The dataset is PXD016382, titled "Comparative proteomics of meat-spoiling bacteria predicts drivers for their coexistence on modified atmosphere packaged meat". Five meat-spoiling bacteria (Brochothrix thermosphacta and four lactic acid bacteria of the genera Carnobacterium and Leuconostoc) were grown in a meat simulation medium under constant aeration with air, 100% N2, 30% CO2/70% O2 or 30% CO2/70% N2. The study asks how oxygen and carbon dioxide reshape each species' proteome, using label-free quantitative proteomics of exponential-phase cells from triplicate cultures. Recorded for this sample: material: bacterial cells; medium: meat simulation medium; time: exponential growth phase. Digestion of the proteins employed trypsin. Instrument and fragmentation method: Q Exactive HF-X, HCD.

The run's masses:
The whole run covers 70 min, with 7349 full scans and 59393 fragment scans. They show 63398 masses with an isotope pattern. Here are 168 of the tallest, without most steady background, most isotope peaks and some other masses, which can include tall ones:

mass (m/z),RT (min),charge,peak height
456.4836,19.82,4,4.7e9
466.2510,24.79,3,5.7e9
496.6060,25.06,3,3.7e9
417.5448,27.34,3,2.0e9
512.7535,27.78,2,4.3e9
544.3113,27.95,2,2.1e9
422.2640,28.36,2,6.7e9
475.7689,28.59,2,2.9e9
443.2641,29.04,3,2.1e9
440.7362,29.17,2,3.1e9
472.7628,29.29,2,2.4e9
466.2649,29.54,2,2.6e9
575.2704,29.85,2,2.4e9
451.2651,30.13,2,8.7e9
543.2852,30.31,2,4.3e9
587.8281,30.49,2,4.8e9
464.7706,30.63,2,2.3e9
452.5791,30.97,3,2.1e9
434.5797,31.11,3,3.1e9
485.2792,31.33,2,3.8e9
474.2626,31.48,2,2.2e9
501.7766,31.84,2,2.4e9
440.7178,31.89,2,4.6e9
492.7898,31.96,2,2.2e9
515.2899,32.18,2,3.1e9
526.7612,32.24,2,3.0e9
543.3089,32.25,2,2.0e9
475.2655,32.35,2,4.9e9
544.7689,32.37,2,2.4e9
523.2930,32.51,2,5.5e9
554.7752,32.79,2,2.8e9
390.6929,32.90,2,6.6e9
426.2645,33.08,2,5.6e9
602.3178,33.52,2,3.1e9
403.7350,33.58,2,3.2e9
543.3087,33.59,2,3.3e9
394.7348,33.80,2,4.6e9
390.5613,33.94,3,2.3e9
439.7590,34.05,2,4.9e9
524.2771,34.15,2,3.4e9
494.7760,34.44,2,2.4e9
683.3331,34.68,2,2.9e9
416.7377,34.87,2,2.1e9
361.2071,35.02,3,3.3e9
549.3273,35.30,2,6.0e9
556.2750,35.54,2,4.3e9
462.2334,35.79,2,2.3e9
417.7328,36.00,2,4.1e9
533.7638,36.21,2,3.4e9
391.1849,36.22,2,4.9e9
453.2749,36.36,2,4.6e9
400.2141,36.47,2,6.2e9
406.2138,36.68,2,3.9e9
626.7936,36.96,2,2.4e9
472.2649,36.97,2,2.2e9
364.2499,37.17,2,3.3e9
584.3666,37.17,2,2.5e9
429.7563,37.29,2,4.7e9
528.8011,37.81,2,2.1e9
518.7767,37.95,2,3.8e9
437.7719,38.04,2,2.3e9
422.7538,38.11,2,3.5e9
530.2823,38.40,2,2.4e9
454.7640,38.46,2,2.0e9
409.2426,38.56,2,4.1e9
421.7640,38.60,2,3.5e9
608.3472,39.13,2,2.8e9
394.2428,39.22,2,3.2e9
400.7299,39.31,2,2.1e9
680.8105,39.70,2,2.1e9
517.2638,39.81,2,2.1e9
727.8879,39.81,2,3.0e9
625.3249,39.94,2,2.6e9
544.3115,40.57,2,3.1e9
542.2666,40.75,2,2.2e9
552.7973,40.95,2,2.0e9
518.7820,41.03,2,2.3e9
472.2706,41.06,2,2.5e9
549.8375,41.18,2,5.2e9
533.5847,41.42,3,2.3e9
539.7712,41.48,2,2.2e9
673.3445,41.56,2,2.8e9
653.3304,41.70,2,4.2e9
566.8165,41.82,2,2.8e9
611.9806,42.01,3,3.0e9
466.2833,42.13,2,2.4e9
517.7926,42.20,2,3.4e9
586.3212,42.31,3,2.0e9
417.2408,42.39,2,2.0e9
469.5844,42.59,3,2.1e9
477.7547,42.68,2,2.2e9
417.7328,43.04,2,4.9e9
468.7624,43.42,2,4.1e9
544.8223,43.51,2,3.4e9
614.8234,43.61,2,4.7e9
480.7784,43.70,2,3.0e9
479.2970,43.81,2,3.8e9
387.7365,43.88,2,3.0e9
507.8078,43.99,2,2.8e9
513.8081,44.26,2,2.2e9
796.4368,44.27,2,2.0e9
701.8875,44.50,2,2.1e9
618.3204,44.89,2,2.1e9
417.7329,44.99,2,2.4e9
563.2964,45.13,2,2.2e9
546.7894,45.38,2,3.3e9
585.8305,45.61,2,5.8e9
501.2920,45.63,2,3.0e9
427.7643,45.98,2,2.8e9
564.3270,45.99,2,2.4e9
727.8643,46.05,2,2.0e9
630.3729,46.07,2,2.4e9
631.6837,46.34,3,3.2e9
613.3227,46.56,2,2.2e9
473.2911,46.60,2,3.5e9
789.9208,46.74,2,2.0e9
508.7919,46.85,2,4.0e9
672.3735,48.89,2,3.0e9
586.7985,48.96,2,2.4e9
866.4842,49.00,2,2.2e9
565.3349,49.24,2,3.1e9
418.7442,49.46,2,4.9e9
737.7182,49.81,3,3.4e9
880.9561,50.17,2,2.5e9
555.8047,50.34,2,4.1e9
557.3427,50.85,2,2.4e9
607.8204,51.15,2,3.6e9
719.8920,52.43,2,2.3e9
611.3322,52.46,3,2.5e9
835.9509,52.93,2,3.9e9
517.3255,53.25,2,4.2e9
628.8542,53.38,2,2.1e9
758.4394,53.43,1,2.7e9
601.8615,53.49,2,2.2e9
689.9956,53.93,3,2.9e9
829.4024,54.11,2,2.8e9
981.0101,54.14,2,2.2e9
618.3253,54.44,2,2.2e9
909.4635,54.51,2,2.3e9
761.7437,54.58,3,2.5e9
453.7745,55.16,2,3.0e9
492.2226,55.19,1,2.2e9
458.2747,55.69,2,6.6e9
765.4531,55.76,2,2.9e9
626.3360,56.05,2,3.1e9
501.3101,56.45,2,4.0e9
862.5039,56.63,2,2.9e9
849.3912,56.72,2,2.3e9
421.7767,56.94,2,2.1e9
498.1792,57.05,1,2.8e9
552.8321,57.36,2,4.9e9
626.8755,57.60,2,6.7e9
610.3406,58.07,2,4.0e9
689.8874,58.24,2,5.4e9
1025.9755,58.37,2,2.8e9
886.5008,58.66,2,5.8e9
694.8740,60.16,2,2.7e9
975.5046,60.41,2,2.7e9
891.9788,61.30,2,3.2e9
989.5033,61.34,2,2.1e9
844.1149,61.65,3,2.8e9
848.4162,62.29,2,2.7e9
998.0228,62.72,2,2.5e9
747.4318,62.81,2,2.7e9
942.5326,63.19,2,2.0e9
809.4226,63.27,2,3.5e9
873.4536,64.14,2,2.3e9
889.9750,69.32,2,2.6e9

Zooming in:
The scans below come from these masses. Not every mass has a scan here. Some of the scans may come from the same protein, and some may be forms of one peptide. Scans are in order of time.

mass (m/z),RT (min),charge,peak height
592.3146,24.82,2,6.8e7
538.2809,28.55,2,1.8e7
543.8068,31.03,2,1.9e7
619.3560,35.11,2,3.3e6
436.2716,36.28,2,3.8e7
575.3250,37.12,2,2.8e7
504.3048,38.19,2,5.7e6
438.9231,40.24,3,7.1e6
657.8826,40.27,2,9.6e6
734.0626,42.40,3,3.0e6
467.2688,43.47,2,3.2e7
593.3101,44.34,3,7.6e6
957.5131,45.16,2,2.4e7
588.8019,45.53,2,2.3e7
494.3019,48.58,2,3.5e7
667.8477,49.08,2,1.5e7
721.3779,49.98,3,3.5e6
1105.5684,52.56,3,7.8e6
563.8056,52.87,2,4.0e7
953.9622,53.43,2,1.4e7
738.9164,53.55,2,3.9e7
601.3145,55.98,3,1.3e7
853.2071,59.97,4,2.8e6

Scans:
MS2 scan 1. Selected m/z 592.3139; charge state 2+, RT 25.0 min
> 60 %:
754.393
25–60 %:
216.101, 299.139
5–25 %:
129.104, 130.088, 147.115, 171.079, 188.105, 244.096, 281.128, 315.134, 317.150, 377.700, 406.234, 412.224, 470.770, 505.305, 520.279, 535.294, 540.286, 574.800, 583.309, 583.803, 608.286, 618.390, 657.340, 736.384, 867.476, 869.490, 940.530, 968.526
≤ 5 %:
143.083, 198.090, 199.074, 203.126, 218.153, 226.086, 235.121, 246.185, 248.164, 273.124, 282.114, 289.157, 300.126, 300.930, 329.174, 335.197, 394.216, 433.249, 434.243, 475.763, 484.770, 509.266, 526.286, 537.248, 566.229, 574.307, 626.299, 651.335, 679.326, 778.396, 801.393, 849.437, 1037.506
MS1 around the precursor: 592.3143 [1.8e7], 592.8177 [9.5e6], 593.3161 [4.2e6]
Potential peptides:
#1 NEANHIVASTK, 0.99
Peak assignments:
  129.10 y1-H2O
  130.09 y1-NH3
  147.12 y1
  216.10 a2
  226.09 b2-H2O
  244.10 b2
  248.16 y2
  315.13 b3
  335.20 y3
  406.23 y4
  470.77 y9++
  505.31 y5
  526.29 y10-H2O++
  535.29 y10++
  583.31 parent-H2O++
  583.80 parent-NH3++
  618.39 y6
  679.33 b6
  778.40 b7
  849.44 b8
  869.49 y8
  940.53 y9
  1037.51 b10

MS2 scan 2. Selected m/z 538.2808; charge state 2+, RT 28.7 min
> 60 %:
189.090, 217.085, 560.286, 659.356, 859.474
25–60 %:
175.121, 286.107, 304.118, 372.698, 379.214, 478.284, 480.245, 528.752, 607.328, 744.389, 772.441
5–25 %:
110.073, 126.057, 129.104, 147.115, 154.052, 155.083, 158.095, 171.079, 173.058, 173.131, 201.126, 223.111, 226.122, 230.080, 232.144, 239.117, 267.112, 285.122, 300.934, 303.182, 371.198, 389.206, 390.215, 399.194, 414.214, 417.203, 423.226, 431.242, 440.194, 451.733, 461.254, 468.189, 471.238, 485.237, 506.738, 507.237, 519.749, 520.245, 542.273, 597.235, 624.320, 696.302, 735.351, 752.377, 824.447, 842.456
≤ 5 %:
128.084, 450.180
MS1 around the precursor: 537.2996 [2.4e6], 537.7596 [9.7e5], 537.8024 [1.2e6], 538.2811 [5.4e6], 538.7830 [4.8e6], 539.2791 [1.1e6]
Potential peptides:
#1 SESLVEQQR, 0.99
Peak assignments:
  158.10 y1-NH3
  173.13 int SL-CO
  175.12 y1
  189.09 a2
  201.13 int SL
  217.09 b2
  286.11 b3-H2O
  303.18 y2
  304.12 b3
  389.21 a4
  399.19 b4-H2O
  414.21 y3-NH3
  417.20 b4
  431.24 y3
  542.27 y4-H2O
  560.29 y4
  659.36 y5
  772.44 y6
  842.46 y7-NH3
  859.47 y7

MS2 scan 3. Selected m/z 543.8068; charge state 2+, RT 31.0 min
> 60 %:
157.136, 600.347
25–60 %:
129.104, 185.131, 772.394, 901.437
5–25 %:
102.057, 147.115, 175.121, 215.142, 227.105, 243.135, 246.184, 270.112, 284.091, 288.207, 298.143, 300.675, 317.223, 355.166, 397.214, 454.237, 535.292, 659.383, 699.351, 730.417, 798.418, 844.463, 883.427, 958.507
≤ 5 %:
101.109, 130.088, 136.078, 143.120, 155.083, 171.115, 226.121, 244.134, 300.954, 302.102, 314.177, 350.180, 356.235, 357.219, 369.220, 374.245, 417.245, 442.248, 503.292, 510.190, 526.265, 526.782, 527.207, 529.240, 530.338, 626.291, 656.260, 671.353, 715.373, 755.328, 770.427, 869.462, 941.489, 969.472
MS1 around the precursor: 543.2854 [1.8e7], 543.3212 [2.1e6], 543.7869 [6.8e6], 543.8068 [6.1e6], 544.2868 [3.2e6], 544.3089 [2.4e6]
Potential peptides:
#1 KNNAELELR, 0.90
Peak assignments:
  101.11 a1
  102.06 imm E
  175.12 y1
  226.12 b2-NH3
  288.21 y2
  530.34 y4
  535.29 parent-NH3++
  659.38 y5
  730.42 y6
  844.46 y7
  941.49 y8-NH3
  958.51 y8
Another precursor seems to contribute: ALEGDPEQVK, charge 2, m/z 543.28; its peaks: y1 147.12, b2 185.13, y2 246.18, b3 314.18, y3 374.25, y4 503.29, y5 600.35, y6 715.37, y7 772.39, y8 901.44

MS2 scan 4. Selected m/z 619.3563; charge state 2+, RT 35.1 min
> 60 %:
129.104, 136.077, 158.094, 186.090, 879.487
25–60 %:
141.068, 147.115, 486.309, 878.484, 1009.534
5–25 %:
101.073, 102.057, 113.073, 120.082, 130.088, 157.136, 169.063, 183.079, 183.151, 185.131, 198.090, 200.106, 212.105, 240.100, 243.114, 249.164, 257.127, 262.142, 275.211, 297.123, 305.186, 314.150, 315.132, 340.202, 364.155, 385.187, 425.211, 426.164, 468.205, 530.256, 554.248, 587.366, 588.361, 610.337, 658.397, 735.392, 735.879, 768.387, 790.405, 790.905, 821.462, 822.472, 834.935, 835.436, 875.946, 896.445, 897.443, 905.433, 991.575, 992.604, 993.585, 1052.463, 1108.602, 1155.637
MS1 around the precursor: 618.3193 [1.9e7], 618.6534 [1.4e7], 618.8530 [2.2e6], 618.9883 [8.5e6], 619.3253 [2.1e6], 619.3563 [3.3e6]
Potential peptides:
#1 KVLQTLEYDK at M+1, 0.98
Peak assignments:
  101.07 imm Q
  102.06 imm E
  129.10 y1-H2O
  130.09 y1-NH3
  136.08 imm Y
  147.12 y1
  262.14 y2
  425.21 y3
  554.25 y4
  610.34 parent-NH3++
  768.39 y6
  896.45 y7
  897.44 y7 isotope
  1009.53 y8
  1108.60 y9

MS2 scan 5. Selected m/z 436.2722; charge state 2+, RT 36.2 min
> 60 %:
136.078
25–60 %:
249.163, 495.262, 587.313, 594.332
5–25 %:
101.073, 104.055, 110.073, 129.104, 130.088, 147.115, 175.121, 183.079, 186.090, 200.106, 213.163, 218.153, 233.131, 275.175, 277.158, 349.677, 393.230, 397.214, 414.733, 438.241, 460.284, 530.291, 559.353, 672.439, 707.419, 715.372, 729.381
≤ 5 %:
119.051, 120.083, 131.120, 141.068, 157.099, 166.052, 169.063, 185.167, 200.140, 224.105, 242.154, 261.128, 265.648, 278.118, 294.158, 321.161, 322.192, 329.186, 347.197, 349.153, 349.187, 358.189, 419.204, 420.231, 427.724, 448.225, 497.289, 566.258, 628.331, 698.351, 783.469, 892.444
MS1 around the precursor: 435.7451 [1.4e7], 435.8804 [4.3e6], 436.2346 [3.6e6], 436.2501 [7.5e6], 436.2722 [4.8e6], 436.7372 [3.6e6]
Potential peptides:
#1 AQIVLEAK, 0.99
Peak assignments:
  101.07 imm Q
  129.10 y1-H2O
  130.09 y1-NH3
  147.12 y1
  183.08 b2-NH3
  200.11 b2
  218.15 y2
  329.19 y3-H2O
  347.20 y3
  460.28 y4
  559.35 y5
  672.44 y6
  707.42 b7-H2O
  783.47 y7-NH3
Another precursor seems to contribute: YLVGYGAK, charge 2, m/z 435.75; its peaks: y3 275.18, b2 277.16, y4 438.24, y5 495.26, y6 594.33

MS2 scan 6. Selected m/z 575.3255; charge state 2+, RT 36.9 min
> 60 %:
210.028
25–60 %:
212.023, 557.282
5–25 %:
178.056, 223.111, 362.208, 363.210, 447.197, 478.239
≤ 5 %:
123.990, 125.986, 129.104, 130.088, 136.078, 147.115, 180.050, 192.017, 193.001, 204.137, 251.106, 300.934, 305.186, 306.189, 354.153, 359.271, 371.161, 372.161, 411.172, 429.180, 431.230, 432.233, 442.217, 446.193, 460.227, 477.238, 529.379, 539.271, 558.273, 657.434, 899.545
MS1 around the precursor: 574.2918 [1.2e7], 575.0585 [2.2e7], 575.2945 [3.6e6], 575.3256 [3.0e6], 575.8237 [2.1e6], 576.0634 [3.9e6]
Potential peptides:
#1 SYNQQGILVK, 0.90
Peak assignments:
  129.10 y1-H2O
  130.09 y1-NH3
  136.08 imm Y
  147.12 y1
  223.11 a2
  251.11 b2
  359.27 y3
  529.38 y5
  657.43 y6
  899.55 y8

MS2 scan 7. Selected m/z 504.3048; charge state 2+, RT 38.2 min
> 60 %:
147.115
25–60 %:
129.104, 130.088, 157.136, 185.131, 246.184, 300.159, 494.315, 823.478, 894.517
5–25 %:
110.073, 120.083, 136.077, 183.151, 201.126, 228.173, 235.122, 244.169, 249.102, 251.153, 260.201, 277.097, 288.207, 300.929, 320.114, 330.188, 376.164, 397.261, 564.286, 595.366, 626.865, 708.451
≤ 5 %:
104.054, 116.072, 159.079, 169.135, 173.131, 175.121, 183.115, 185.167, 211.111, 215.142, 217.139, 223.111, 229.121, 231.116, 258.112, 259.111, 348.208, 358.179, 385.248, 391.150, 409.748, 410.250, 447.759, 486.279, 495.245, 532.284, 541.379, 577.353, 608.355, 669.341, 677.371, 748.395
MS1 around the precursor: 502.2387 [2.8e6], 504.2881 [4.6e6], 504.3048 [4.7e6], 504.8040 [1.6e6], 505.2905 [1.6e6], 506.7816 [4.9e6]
Potential peptides:
#1 LADITPHLK, 0.99
Peak assignments:
  110.07 imm H
  129.10 y1-H2O
  130.09 y1-NH3
  147.12 y1
  157.14 a2
  185.13 b2
  201.13 int DI-CO
  215.14 int IT
  229.12 int DI
  235.12 int PH
  251.15 int HL
  260.20 y2
  300.16 b3
  348.21 int PHL
  397.26 y3
  447.76 y8++
  494.32 y4
  577.35 y5-H2O
  595.37 y5
  708.45 y6
  823.48 y7
  894.52 y8

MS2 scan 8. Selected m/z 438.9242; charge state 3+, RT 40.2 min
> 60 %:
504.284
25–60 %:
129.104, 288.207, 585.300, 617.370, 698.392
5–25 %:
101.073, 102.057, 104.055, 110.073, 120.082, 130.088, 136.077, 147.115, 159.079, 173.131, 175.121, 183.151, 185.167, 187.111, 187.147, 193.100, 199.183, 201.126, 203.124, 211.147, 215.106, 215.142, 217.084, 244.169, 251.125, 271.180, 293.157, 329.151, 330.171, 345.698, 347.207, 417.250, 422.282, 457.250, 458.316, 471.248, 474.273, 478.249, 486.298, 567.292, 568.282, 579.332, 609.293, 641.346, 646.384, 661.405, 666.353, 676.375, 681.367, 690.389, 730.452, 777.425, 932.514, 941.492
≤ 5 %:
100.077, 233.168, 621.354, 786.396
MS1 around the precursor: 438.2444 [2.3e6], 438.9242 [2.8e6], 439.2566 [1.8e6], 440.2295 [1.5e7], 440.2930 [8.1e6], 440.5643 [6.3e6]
Potential peptides:
#1 KQAEQLISEIR, 0.99
Peak assignments:
  101.07 imm Q
  102.06 imm E
  120.08 b2-H2O++
  175.12 y1
  271.18 y2-NH3
  288.21 y2
  293.16 b5++
  329.15 int QAE
  330.17 int ISE
  417.25 y3
  457.25 b4
  504.28 y4
  567.29 b5-H2O
  568.28 b5-NH3
  585.30 b5
  617.37 y5
  681.37 b6-NH3
  698.39 b6
  730.45 y6

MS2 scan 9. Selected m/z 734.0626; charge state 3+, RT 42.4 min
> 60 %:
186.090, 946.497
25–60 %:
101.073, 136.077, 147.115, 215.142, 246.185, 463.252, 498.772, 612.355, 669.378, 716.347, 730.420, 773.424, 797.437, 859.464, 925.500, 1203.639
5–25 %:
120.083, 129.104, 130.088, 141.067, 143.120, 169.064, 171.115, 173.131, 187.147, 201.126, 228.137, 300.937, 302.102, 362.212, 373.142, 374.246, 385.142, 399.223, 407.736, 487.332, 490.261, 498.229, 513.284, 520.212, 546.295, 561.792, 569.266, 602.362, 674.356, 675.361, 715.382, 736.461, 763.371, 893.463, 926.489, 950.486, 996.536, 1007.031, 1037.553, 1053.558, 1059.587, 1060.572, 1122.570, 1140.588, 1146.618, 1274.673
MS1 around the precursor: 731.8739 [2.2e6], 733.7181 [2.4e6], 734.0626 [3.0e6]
Potential peptides:
#1 ERLNVGQQAGSLSEQDLQVK at M+1, 0.99
Peak assignments:
  101.07 imm Q
  129.10 y1-H2O
  130.09 y1-NH3
  147.12 y1
  173.13 int SL-CO
  186.09 int GQ
  201.13 int SL
  228.14 int LN
  246.19 y2
  373.14 int EQD
  374.25 y3
  399.22 b7++
  463.25 b8++
  487.33 y4
  490.26 b9-NH3++
  498.77 b9++
  513.28 b4
  561.79 b11-H2O++
  602.36 y5
  612.36 b5
  669.38 b6
  730.42 y6
  797.44 b7
  859.46 y7
  925.50 b8
  946.50 y8
  996.54 b9
  1053.56 b10
  1059.59 y9
  1140.59 b11
  1146.62 y10
  1203.64 y11
  1274.67 y12

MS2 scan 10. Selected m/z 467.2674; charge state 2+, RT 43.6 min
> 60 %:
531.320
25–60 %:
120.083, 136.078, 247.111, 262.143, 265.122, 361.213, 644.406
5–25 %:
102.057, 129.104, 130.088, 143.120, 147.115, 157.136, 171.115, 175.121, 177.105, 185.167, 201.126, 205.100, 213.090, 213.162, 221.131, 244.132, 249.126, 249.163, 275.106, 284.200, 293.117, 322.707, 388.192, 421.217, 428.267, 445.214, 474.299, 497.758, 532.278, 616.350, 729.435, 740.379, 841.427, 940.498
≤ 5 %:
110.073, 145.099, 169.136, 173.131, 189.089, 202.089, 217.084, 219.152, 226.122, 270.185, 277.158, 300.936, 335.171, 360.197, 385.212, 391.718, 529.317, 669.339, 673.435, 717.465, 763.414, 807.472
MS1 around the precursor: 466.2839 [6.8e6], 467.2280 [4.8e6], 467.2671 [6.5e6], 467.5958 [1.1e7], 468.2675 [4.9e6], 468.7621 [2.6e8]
Potential peptides:
#1 GFLSTPVGR, 0.90
Peak assignments:
  120.08 imm F
  175.12 y1
  177.11 a2
  205.10 b2
  428.27 y4
  529.32 y5
  616.35 y6
  729.44 y7

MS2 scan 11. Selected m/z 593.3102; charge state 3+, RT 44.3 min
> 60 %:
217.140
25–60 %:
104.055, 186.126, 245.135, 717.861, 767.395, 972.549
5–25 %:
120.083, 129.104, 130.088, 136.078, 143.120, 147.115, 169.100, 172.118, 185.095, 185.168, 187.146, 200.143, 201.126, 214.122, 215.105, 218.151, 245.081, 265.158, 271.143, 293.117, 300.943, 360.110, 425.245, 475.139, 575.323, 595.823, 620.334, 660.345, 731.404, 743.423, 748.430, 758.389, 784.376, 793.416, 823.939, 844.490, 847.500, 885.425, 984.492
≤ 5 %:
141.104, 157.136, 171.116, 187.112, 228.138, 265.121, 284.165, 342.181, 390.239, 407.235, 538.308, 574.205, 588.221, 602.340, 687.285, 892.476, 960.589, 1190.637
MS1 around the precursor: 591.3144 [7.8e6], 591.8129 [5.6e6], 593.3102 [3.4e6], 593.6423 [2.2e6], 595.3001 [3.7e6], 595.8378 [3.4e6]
Potential peptides:
#1 MLVDEDDIVKTEATAK, 0.99
Peak assignments:
  104.06 imm M
  129.10 y1-H2O
  130.09 y1-NH3
  147.12 y1
  187.11 y4-NH3++
  200.14 y2-H2O
  201.13 y2-NH3
  215.11 int VD
  217.14 a2
  218.15 y2
  245.08 int DE
  245.14 b2
  360.11 int DED
  390.24 y4
  475.14 int DEDD
  538.31 y10++
  595.82 y11++
  620.33 y6
  660.35 y12++
  717.86 y13++
  731.40 y7-NH3
  748.43 y7
  758.39 y14-H2O++
  767.40 y14++
  823.94 y15++
  847.50 y8
  960.59 y9
  1190.64 y11
Another precursor seems to contribute: NVGAIEQVVEK, charge 2, m/z 593.34; its peaks: b2 214.12, b3 271.14, b4 342.18, y7 844.49, y9 972.55

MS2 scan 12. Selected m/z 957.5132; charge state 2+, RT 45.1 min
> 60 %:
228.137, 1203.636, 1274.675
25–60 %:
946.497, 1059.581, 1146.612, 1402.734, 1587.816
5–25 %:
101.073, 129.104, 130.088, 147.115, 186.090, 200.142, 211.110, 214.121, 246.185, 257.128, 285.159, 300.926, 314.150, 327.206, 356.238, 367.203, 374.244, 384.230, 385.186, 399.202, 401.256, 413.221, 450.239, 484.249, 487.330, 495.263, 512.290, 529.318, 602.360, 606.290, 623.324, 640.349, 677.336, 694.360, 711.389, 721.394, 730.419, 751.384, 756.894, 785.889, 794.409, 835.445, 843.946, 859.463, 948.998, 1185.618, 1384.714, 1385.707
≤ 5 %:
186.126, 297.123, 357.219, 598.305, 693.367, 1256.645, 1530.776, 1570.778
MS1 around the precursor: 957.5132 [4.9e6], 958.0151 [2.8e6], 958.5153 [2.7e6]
Potential peptides:
#1 LNVGQQAGSLSEQDLQVK, 0.99
Peak assignments:
  101.07 imm Q
  129.10 y1-H2O
  130.09 y1-NH3
  147.12 y1
  186.09 int GQ
  186.13 int NV-CO
  200.14 a2
  211.11 b2-NH3
  214.12 int NV
  228.14 b2
  246.19 y2
  257.13 int QQ
  285.16 int VGQ
  314.15 int GQQ
  327.21 b3
  357.22 y3-NH3
  367.20 b4-NH3
  374.24 y3
  384.23 b4
  385.19 int GQQA
  399.20 int NVGQ
  413.22 int VGQQ
  487.33 y4
  495.26 b5-NH3
  512.29 b5
  602.36 y5
  623.32 b6-NH3
  640.35 b6
  694.36 b7-NH3
  711.39 b7
  730.42 y6
  751.38 b8-NH3
  756.89 y14-H2O++
  794.41 y15++
  843.95 y16++
  859.46 y7
  946.50 y8
  949.00 parent-NH3++
  1059.58 y9
  1146.61 y10
  1185.62 y11-H2O
  1203.64 y11
  1274.68 y12
  1384.71 y13-H2O
  1385.71 y13-NH3
  1402.73 y13
  1570.78 y15-NH3
  1587.82 y15

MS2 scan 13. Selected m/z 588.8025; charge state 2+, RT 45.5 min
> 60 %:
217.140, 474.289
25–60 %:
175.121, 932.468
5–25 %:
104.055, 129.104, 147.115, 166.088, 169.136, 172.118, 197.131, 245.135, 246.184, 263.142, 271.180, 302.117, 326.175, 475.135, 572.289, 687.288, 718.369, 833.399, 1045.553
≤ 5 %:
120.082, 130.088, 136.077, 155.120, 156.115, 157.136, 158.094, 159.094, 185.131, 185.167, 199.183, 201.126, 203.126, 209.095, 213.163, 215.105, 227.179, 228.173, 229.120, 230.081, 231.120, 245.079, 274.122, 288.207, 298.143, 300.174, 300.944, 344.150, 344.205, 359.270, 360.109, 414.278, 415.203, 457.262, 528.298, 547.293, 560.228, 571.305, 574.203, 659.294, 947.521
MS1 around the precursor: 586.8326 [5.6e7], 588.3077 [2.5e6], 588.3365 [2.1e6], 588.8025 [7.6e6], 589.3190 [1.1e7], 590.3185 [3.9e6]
Against scan 11, the neutral mass is about 601.32 Da lighter. Shared peaks include scan 11's b2 and y1. Moved by the same mass: scan 11's y8 to 246.18 (y2 here), y9 to 359.27 (y3 here).
Potential peptides:
#1 MLVDEDDIVK, 0.99
Peak assignments:
  104.06 imm M
  129.10 y1-H2O
  130.09 y1-NH3
  147.12 y1
  185.17 int LV-CO
  201.13 int DI-CO
  213.16 int LV
  215.11 int VD
  217.14 a2
  228.17 y2-H2O
  229.12 int DI
  245.08 int DE
  245.14 b2
  246.18 y2
  344.15 int VDE
  344.21 b3
  359.27 y3
  360.11 int DED
  475.14 int DEDD
  718.37 y6
  833.40 y7
  932.47 y8
  1045.55 y9

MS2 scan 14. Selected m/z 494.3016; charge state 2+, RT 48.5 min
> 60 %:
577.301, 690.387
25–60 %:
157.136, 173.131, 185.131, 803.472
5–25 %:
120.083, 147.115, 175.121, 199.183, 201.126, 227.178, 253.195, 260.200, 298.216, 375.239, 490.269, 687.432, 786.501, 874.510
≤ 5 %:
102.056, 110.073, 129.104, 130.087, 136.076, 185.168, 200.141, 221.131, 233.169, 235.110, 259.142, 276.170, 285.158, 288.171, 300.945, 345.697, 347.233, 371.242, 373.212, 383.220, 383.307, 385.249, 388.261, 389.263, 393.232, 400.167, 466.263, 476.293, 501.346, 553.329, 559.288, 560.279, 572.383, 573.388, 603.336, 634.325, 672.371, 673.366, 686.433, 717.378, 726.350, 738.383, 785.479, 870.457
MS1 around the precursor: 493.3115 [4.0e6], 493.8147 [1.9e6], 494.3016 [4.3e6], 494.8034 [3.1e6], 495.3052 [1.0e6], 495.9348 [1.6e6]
Potential peptides:
#1 LAILSDVTR, 0.99
Peak assignments:
  157.14 a2
  173.13 int LS-CO
  175.12 y1
  185.13 b2
  199.18 int IL-CO
  201.13 int LS
  227.18 int IL
  259.14 y2-NH3
  276.17 y2
  298.22 b3
  345.70 y6++
  375.24 y3
  385.25 int AILS
  393.23 y7-H2O++
  490.27 y4
  559.29 y5-H2O
  560.28 y5-NH3
  577.30 y5
  672.37 y6-H2O
  673.37 y6-NH3
  690.39 y6
  803.47 y7
  874.51 y8

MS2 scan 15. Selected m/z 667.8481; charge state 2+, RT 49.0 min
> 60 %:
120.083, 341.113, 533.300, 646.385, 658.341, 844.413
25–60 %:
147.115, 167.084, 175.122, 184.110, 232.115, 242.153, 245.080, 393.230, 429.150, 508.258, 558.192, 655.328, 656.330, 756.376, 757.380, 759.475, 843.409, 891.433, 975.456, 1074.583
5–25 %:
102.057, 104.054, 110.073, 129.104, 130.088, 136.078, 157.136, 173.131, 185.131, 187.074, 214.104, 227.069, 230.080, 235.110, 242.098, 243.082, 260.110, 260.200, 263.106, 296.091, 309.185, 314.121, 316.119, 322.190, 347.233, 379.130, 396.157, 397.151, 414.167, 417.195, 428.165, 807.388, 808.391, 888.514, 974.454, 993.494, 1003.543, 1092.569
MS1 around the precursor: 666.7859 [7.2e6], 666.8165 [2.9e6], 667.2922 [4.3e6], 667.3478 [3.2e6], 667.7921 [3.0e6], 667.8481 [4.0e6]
Potential peptides:
#1 QMADEIIGESLK at M+1, 0.99
Peak assignments:
  102.06 imm E
  104.05 imm M
  129.10 y1-H2O
  130.09 y1-NH3
  147.12 y1
  232.12 a2
  242.10 b2-H2O
  243.08 b2-NH3
  260.11 b2
  260.20 y2
  314.12 b3-NH3
  316.12 int ADE
  347.23 y3
  428.17 b4-H2O
  429.15 b4-NH3
  533.30 y5
  558.19 b5-NH3
  646.39 y6
  658.34 parent-H2O++
  759.48 y7
  888.51 y8
  1003.54 y9
  1074.58 y10

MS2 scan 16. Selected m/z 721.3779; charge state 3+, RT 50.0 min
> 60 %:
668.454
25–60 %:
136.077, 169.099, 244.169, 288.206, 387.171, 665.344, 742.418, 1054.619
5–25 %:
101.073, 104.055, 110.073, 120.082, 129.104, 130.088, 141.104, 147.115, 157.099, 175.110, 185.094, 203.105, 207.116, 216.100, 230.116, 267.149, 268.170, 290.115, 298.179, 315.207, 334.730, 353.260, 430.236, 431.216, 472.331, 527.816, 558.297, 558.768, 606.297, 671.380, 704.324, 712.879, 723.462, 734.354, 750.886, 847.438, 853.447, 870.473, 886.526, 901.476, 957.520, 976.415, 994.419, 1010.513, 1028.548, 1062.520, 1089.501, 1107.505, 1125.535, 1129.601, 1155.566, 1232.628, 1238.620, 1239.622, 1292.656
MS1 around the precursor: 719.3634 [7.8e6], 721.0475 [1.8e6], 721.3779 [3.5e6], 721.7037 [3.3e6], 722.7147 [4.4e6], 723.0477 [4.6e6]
Potential peptides:
#1 IDIDTPFQWEIPHLYFK, 0.60
#2 other, 0.40
Peak assignments:
  110.07 imm H
  120.08 imm F
  130.09 y1-NH3
  136.08 imm Y
  147.12 y1
  853.45 b14++
  1028.55 y8-H2O
  1232.63 y9

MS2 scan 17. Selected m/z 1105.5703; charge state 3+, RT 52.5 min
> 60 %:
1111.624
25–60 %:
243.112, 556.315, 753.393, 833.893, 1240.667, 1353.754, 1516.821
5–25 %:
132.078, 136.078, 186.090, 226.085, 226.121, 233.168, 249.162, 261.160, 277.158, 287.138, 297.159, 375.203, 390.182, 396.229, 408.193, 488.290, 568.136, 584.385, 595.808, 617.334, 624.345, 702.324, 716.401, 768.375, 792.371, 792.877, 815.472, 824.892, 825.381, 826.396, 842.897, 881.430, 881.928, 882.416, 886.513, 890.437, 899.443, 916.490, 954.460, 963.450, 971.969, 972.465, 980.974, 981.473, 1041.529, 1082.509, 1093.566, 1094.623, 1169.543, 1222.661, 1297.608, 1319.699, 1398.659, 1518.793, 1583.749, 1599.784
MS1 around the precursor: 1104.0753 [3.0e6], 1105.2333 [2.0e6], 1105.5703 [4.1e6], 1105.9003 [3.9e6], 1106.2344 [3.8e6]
Potential peptides:
#1 NQFGGVVHDQSQTGQTLYIEPQAVVELNNK at M+1, 0.99
Peak assignments:
  136.08 imm Y
  186.09 int GQ
  226.09 b2-NH3
  226.12 int PQ
  243.11 b2
  249.16 int LY-CO
  261.16 y2
  277.16 int LY
  287.14 int QTG
  297.16 int PQA
  375.20 y3
  390.18 b3
  396.23 int PQAV
  488.29 y4
  556.32 y10++
  617.33 y5
  624.35 int PQAVVE
  716.40 y6
  792.37 b15++
  792.88 b15++ isotope
  815.47 y7
  833.89 b16-H2O++
  842.90 b16++
  886.51 y8
  890.44 b17-H2O++
  899.44 b17++
  954.46 b9
  971.97 b18-H2O++
  972.47 b18-NH3++
  980.97 b18++
  981.47 b18++ isotope
  1082.51 b10
  1111.62 y10
  1169.54 b11
  1222.66 y11-H2O
  1240.67 y11
  1297.61 b12
  1353.75 y12
  1398.66 b13
  1516.82 y13
  1583.75 b15

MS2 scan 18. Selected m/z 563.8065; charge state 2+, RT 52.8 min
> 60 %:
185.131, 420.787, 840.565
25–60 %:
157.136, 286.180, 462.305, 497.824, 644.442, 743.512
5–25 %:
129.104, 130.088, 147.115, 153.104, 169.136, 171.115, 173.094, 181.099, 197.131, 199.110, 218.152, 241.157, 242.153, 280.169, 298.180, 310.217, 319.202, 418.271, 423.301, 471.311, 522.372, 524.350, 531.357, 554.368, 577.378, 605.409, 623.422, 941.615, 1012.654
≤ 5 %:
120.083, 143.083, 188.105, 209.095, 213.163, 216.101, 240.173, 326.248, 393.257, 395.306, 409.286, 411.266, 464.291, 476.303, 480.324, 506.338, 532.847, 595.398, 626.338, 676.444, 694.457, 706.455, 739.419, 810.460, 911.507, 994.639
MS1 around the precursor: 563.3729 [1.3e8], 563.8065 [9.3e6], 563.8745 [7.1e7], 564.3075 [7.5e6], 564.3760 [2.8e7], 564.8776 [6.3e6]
Potential peptides:
#1 NTTAIANFFK, 0.90
Peak assignments:
  120.08 imm F
  129.10 y1-H2O
  130.09 y1-NH3
  147.12 y1
  188.11 a2
  216.10 b2
  626.34 y5
  739.42 y6
  810.46 y7
  911.51 y8
Another precursor seems to contribute: IATPVLLVTAK, charge 2, m/z 563.37; its peaks: b2 185.13, y2 218.15, b3 286.18, y3 319.20, y4 418.27, y5 531.36, y6 644.44, y7 743.51, y8 840.57, y9 941.62, y10 1012.65

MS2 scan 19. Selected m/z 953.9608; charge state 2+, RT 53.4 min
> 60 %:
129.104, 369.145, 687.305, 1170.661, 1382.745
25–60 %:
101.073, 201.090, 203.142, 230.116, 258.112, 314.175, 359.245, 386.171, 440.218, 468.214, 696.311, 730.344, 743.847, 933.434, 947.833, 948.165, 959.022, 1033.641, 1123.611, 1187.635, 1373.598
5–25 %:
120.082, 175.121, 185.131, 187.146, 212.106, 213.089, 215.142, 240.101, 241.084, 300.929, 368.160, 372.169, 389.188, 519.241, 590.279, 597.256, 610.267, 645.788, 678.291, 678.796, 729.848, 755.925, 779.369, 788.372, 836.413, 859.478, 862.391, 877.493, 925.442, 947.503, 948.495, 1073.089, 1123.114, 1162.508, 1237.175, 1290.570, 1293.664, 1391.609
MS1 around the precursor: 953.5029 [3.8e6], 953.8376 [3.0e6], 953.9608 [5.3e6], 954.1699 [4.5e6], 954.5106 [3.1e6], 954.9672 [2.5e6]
Potential peptides:
#1 SFHFASANAGGDGATIAELA, 0.99
Peak assignments:
  120.08 imm F
  185.13 y2-H2O
  203.14 y2
  212.11 int ASA-H2O
  230.12 int ASA
  314.18 y3-H2O
  372.17 b3
  519.24 b4
  590.28 b5
  610.27 b13++
  645.79 b14++
  687.31 b15-H2O++
  696.31 b15++
  730.34 b7-H2O
  743.85 b16-H2O++
  779.37 b17-H2O++
  788.37 b17++
  862.39 b8
  933.43 b9
  1162.51 b12
  1290.57 b14
  1373.60 b15-H2O
  1391.61 b15
Another precursor seems to contribute: QEQVETNIYGSVKPDPTLSQAVDIAR, charge 3, m/z 953.50; its peaks: y1 175.12, b2 258.11, y3 359.25, b3 386.17, y8 859.48, y11 1170.66, y13 1382.75

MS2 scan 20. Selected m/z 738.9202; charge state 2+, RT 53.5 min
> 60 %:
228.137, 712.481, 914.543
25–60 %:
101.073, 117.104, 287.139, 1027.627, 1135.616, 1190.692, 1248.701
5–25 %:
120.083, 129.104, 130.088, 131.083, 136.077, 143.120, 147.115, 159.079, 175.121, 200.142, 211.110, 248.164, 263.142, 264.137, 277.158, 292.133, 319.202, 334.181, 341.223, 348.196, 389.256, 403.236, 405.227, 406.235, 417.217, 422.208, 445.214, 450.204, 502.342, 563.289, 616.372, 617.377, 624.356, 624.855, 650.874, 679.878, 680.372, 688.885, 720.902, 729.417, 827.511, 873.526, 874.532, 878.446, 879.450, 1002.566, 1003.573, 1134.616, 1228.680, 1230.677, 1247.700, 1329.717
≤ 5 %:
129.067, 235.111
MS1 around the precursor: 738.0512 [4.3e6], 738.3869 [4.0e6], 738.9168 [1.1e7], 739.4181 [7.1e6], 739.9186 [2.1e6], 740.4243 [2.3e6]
Potential peptides:
#1 SAQYLSDPIITIR, 0.90
Peak assignments:
  101.07 imm Q
  131.08 a2
  136.08 imm Y
  159.08 b2
  175.12 y1
  287.14 b3
  389.26 y3
  422.21 a4
  450.20 b4
  502.34 y4
  563.29 b5
  650.87 y11-H2O++
  712.48 y6
  827.51 y7
  914.54 y8
  1027.63 y9
  1190.69 y10

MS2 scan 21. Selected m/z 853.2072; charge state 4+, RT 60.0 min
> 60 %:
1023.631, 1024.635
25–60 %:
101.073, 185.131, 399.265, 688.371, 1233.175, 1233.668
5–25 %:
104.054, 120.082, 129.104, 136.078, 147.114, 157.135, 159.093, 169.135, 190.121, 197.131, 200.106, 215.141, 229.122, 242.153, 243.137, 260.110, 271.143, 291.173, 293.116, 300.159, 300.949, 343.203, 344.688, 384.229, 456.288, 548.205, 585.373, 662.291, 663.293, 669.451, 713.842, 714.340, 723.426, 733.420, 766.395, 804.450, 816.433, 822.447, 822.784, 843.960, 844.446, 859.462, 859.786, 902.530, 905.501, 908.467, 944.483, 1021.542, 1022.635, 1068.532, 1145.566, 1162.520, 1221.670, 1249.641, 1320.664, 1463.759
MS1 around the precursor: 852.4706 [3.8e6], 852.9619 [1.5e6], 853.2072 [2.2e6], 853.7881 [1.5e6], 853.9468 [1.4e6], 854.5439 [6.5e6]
Potential peptides:
#1 LAAQLDAMQPVVNIENHVDLQQAWHPLLDK at M+3, 0.35
#2 LAAQLDAMQPVVNIEN(deam)HVDLQQAWHPLLDK at M+2, 0.10
#3 LAAQLDAMQPVVN(deam)IENHVDLQQAWHPLLDK at M+2, 0.10
#4 other, 0.45
The 1 Da shift has two readings: isotope or deamidation.
Peak assignments for the leading candidate:
  101.07 imm Q
  104.05 imm M
  129.10 y1-H2O
  147.11 y1
  157.14 a2
  159.09 imm W
  185.13 b2
  384.23 b4
  585.37 y5
  822.45 y21+++
  822.78 y21+++ isotope
  1233.18 y21++
  1233.67 y21++ isotope

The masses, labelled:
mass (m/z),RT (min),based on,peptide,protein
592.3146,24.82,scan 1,NEANHIVASTK,mutS2
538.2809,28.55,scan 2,SESLVEQQR,a variant or close relative of mutS2
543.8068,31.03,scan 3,KNNAELELR,mutS2
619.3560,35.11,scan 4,KVLQTLEYDK at M+1,mutS2
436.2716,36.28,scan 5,AQIVLEAK,mutS2
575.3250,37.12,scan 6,SYNQQGILVK,mutS2
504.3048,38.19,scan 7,LADITPHLK,mutS2
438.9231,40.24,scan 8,KQAEQLISEIR,mutS2
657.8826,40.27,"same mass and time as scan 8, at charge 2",KQAEQLISEIR,mutS2
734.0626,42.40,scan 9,ERLNVGQQAGSLSEQDLQVK at M+1,mutS2
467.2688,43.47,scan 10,GFLSTPVGR,mutS2
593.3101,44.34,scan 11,MLVDEDDIVKTEATAK,mutS2
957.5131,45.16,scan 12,LNVGQQAGSLSEQDLQVK,mutS2
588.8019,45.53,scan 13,MLVDEDDIVK,mutS2
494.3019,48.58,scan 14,LAILSDVTR,mutS2
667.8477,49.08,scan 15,QMADEIIGESLK at M+1,mutS2
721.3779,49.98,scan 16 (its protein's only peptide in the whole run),IDIDTPFQWEIPHLYFK (uncertain),"PRD domain-containing protein (A0AAW9JWL8), if the peptide is right (rests on one peptide)"
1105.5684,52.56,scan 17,NQFGGVVHDQSQTGQTLYIEPQAVVELNNK at M+1,mutS2
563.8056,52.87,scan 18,NTTAIANFFK,mutS2
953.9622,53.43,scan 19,SFHFASANAGGDGATIAELA,mutS2
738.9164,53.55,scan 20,SAQYLSDPIITIR,mutS2
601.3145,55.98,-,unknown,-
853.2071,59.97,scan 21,LAAQLDAMQPVVNIENHVDLQQAWHPLLDK at M+3 (only a guess),"mutS2, if the peptide is right"

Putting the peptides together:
- Scans 1, 2, 3, 4, 5, 6, 7, 8, 9, 10, 11, 12, 13, 14, 15, 17, 18, 19 and 20: 19 peptides of Endonuclease MutS2 (mutS2, A0A9Q3XTJ0) or of its close relatives. Scan 21 may belong here too.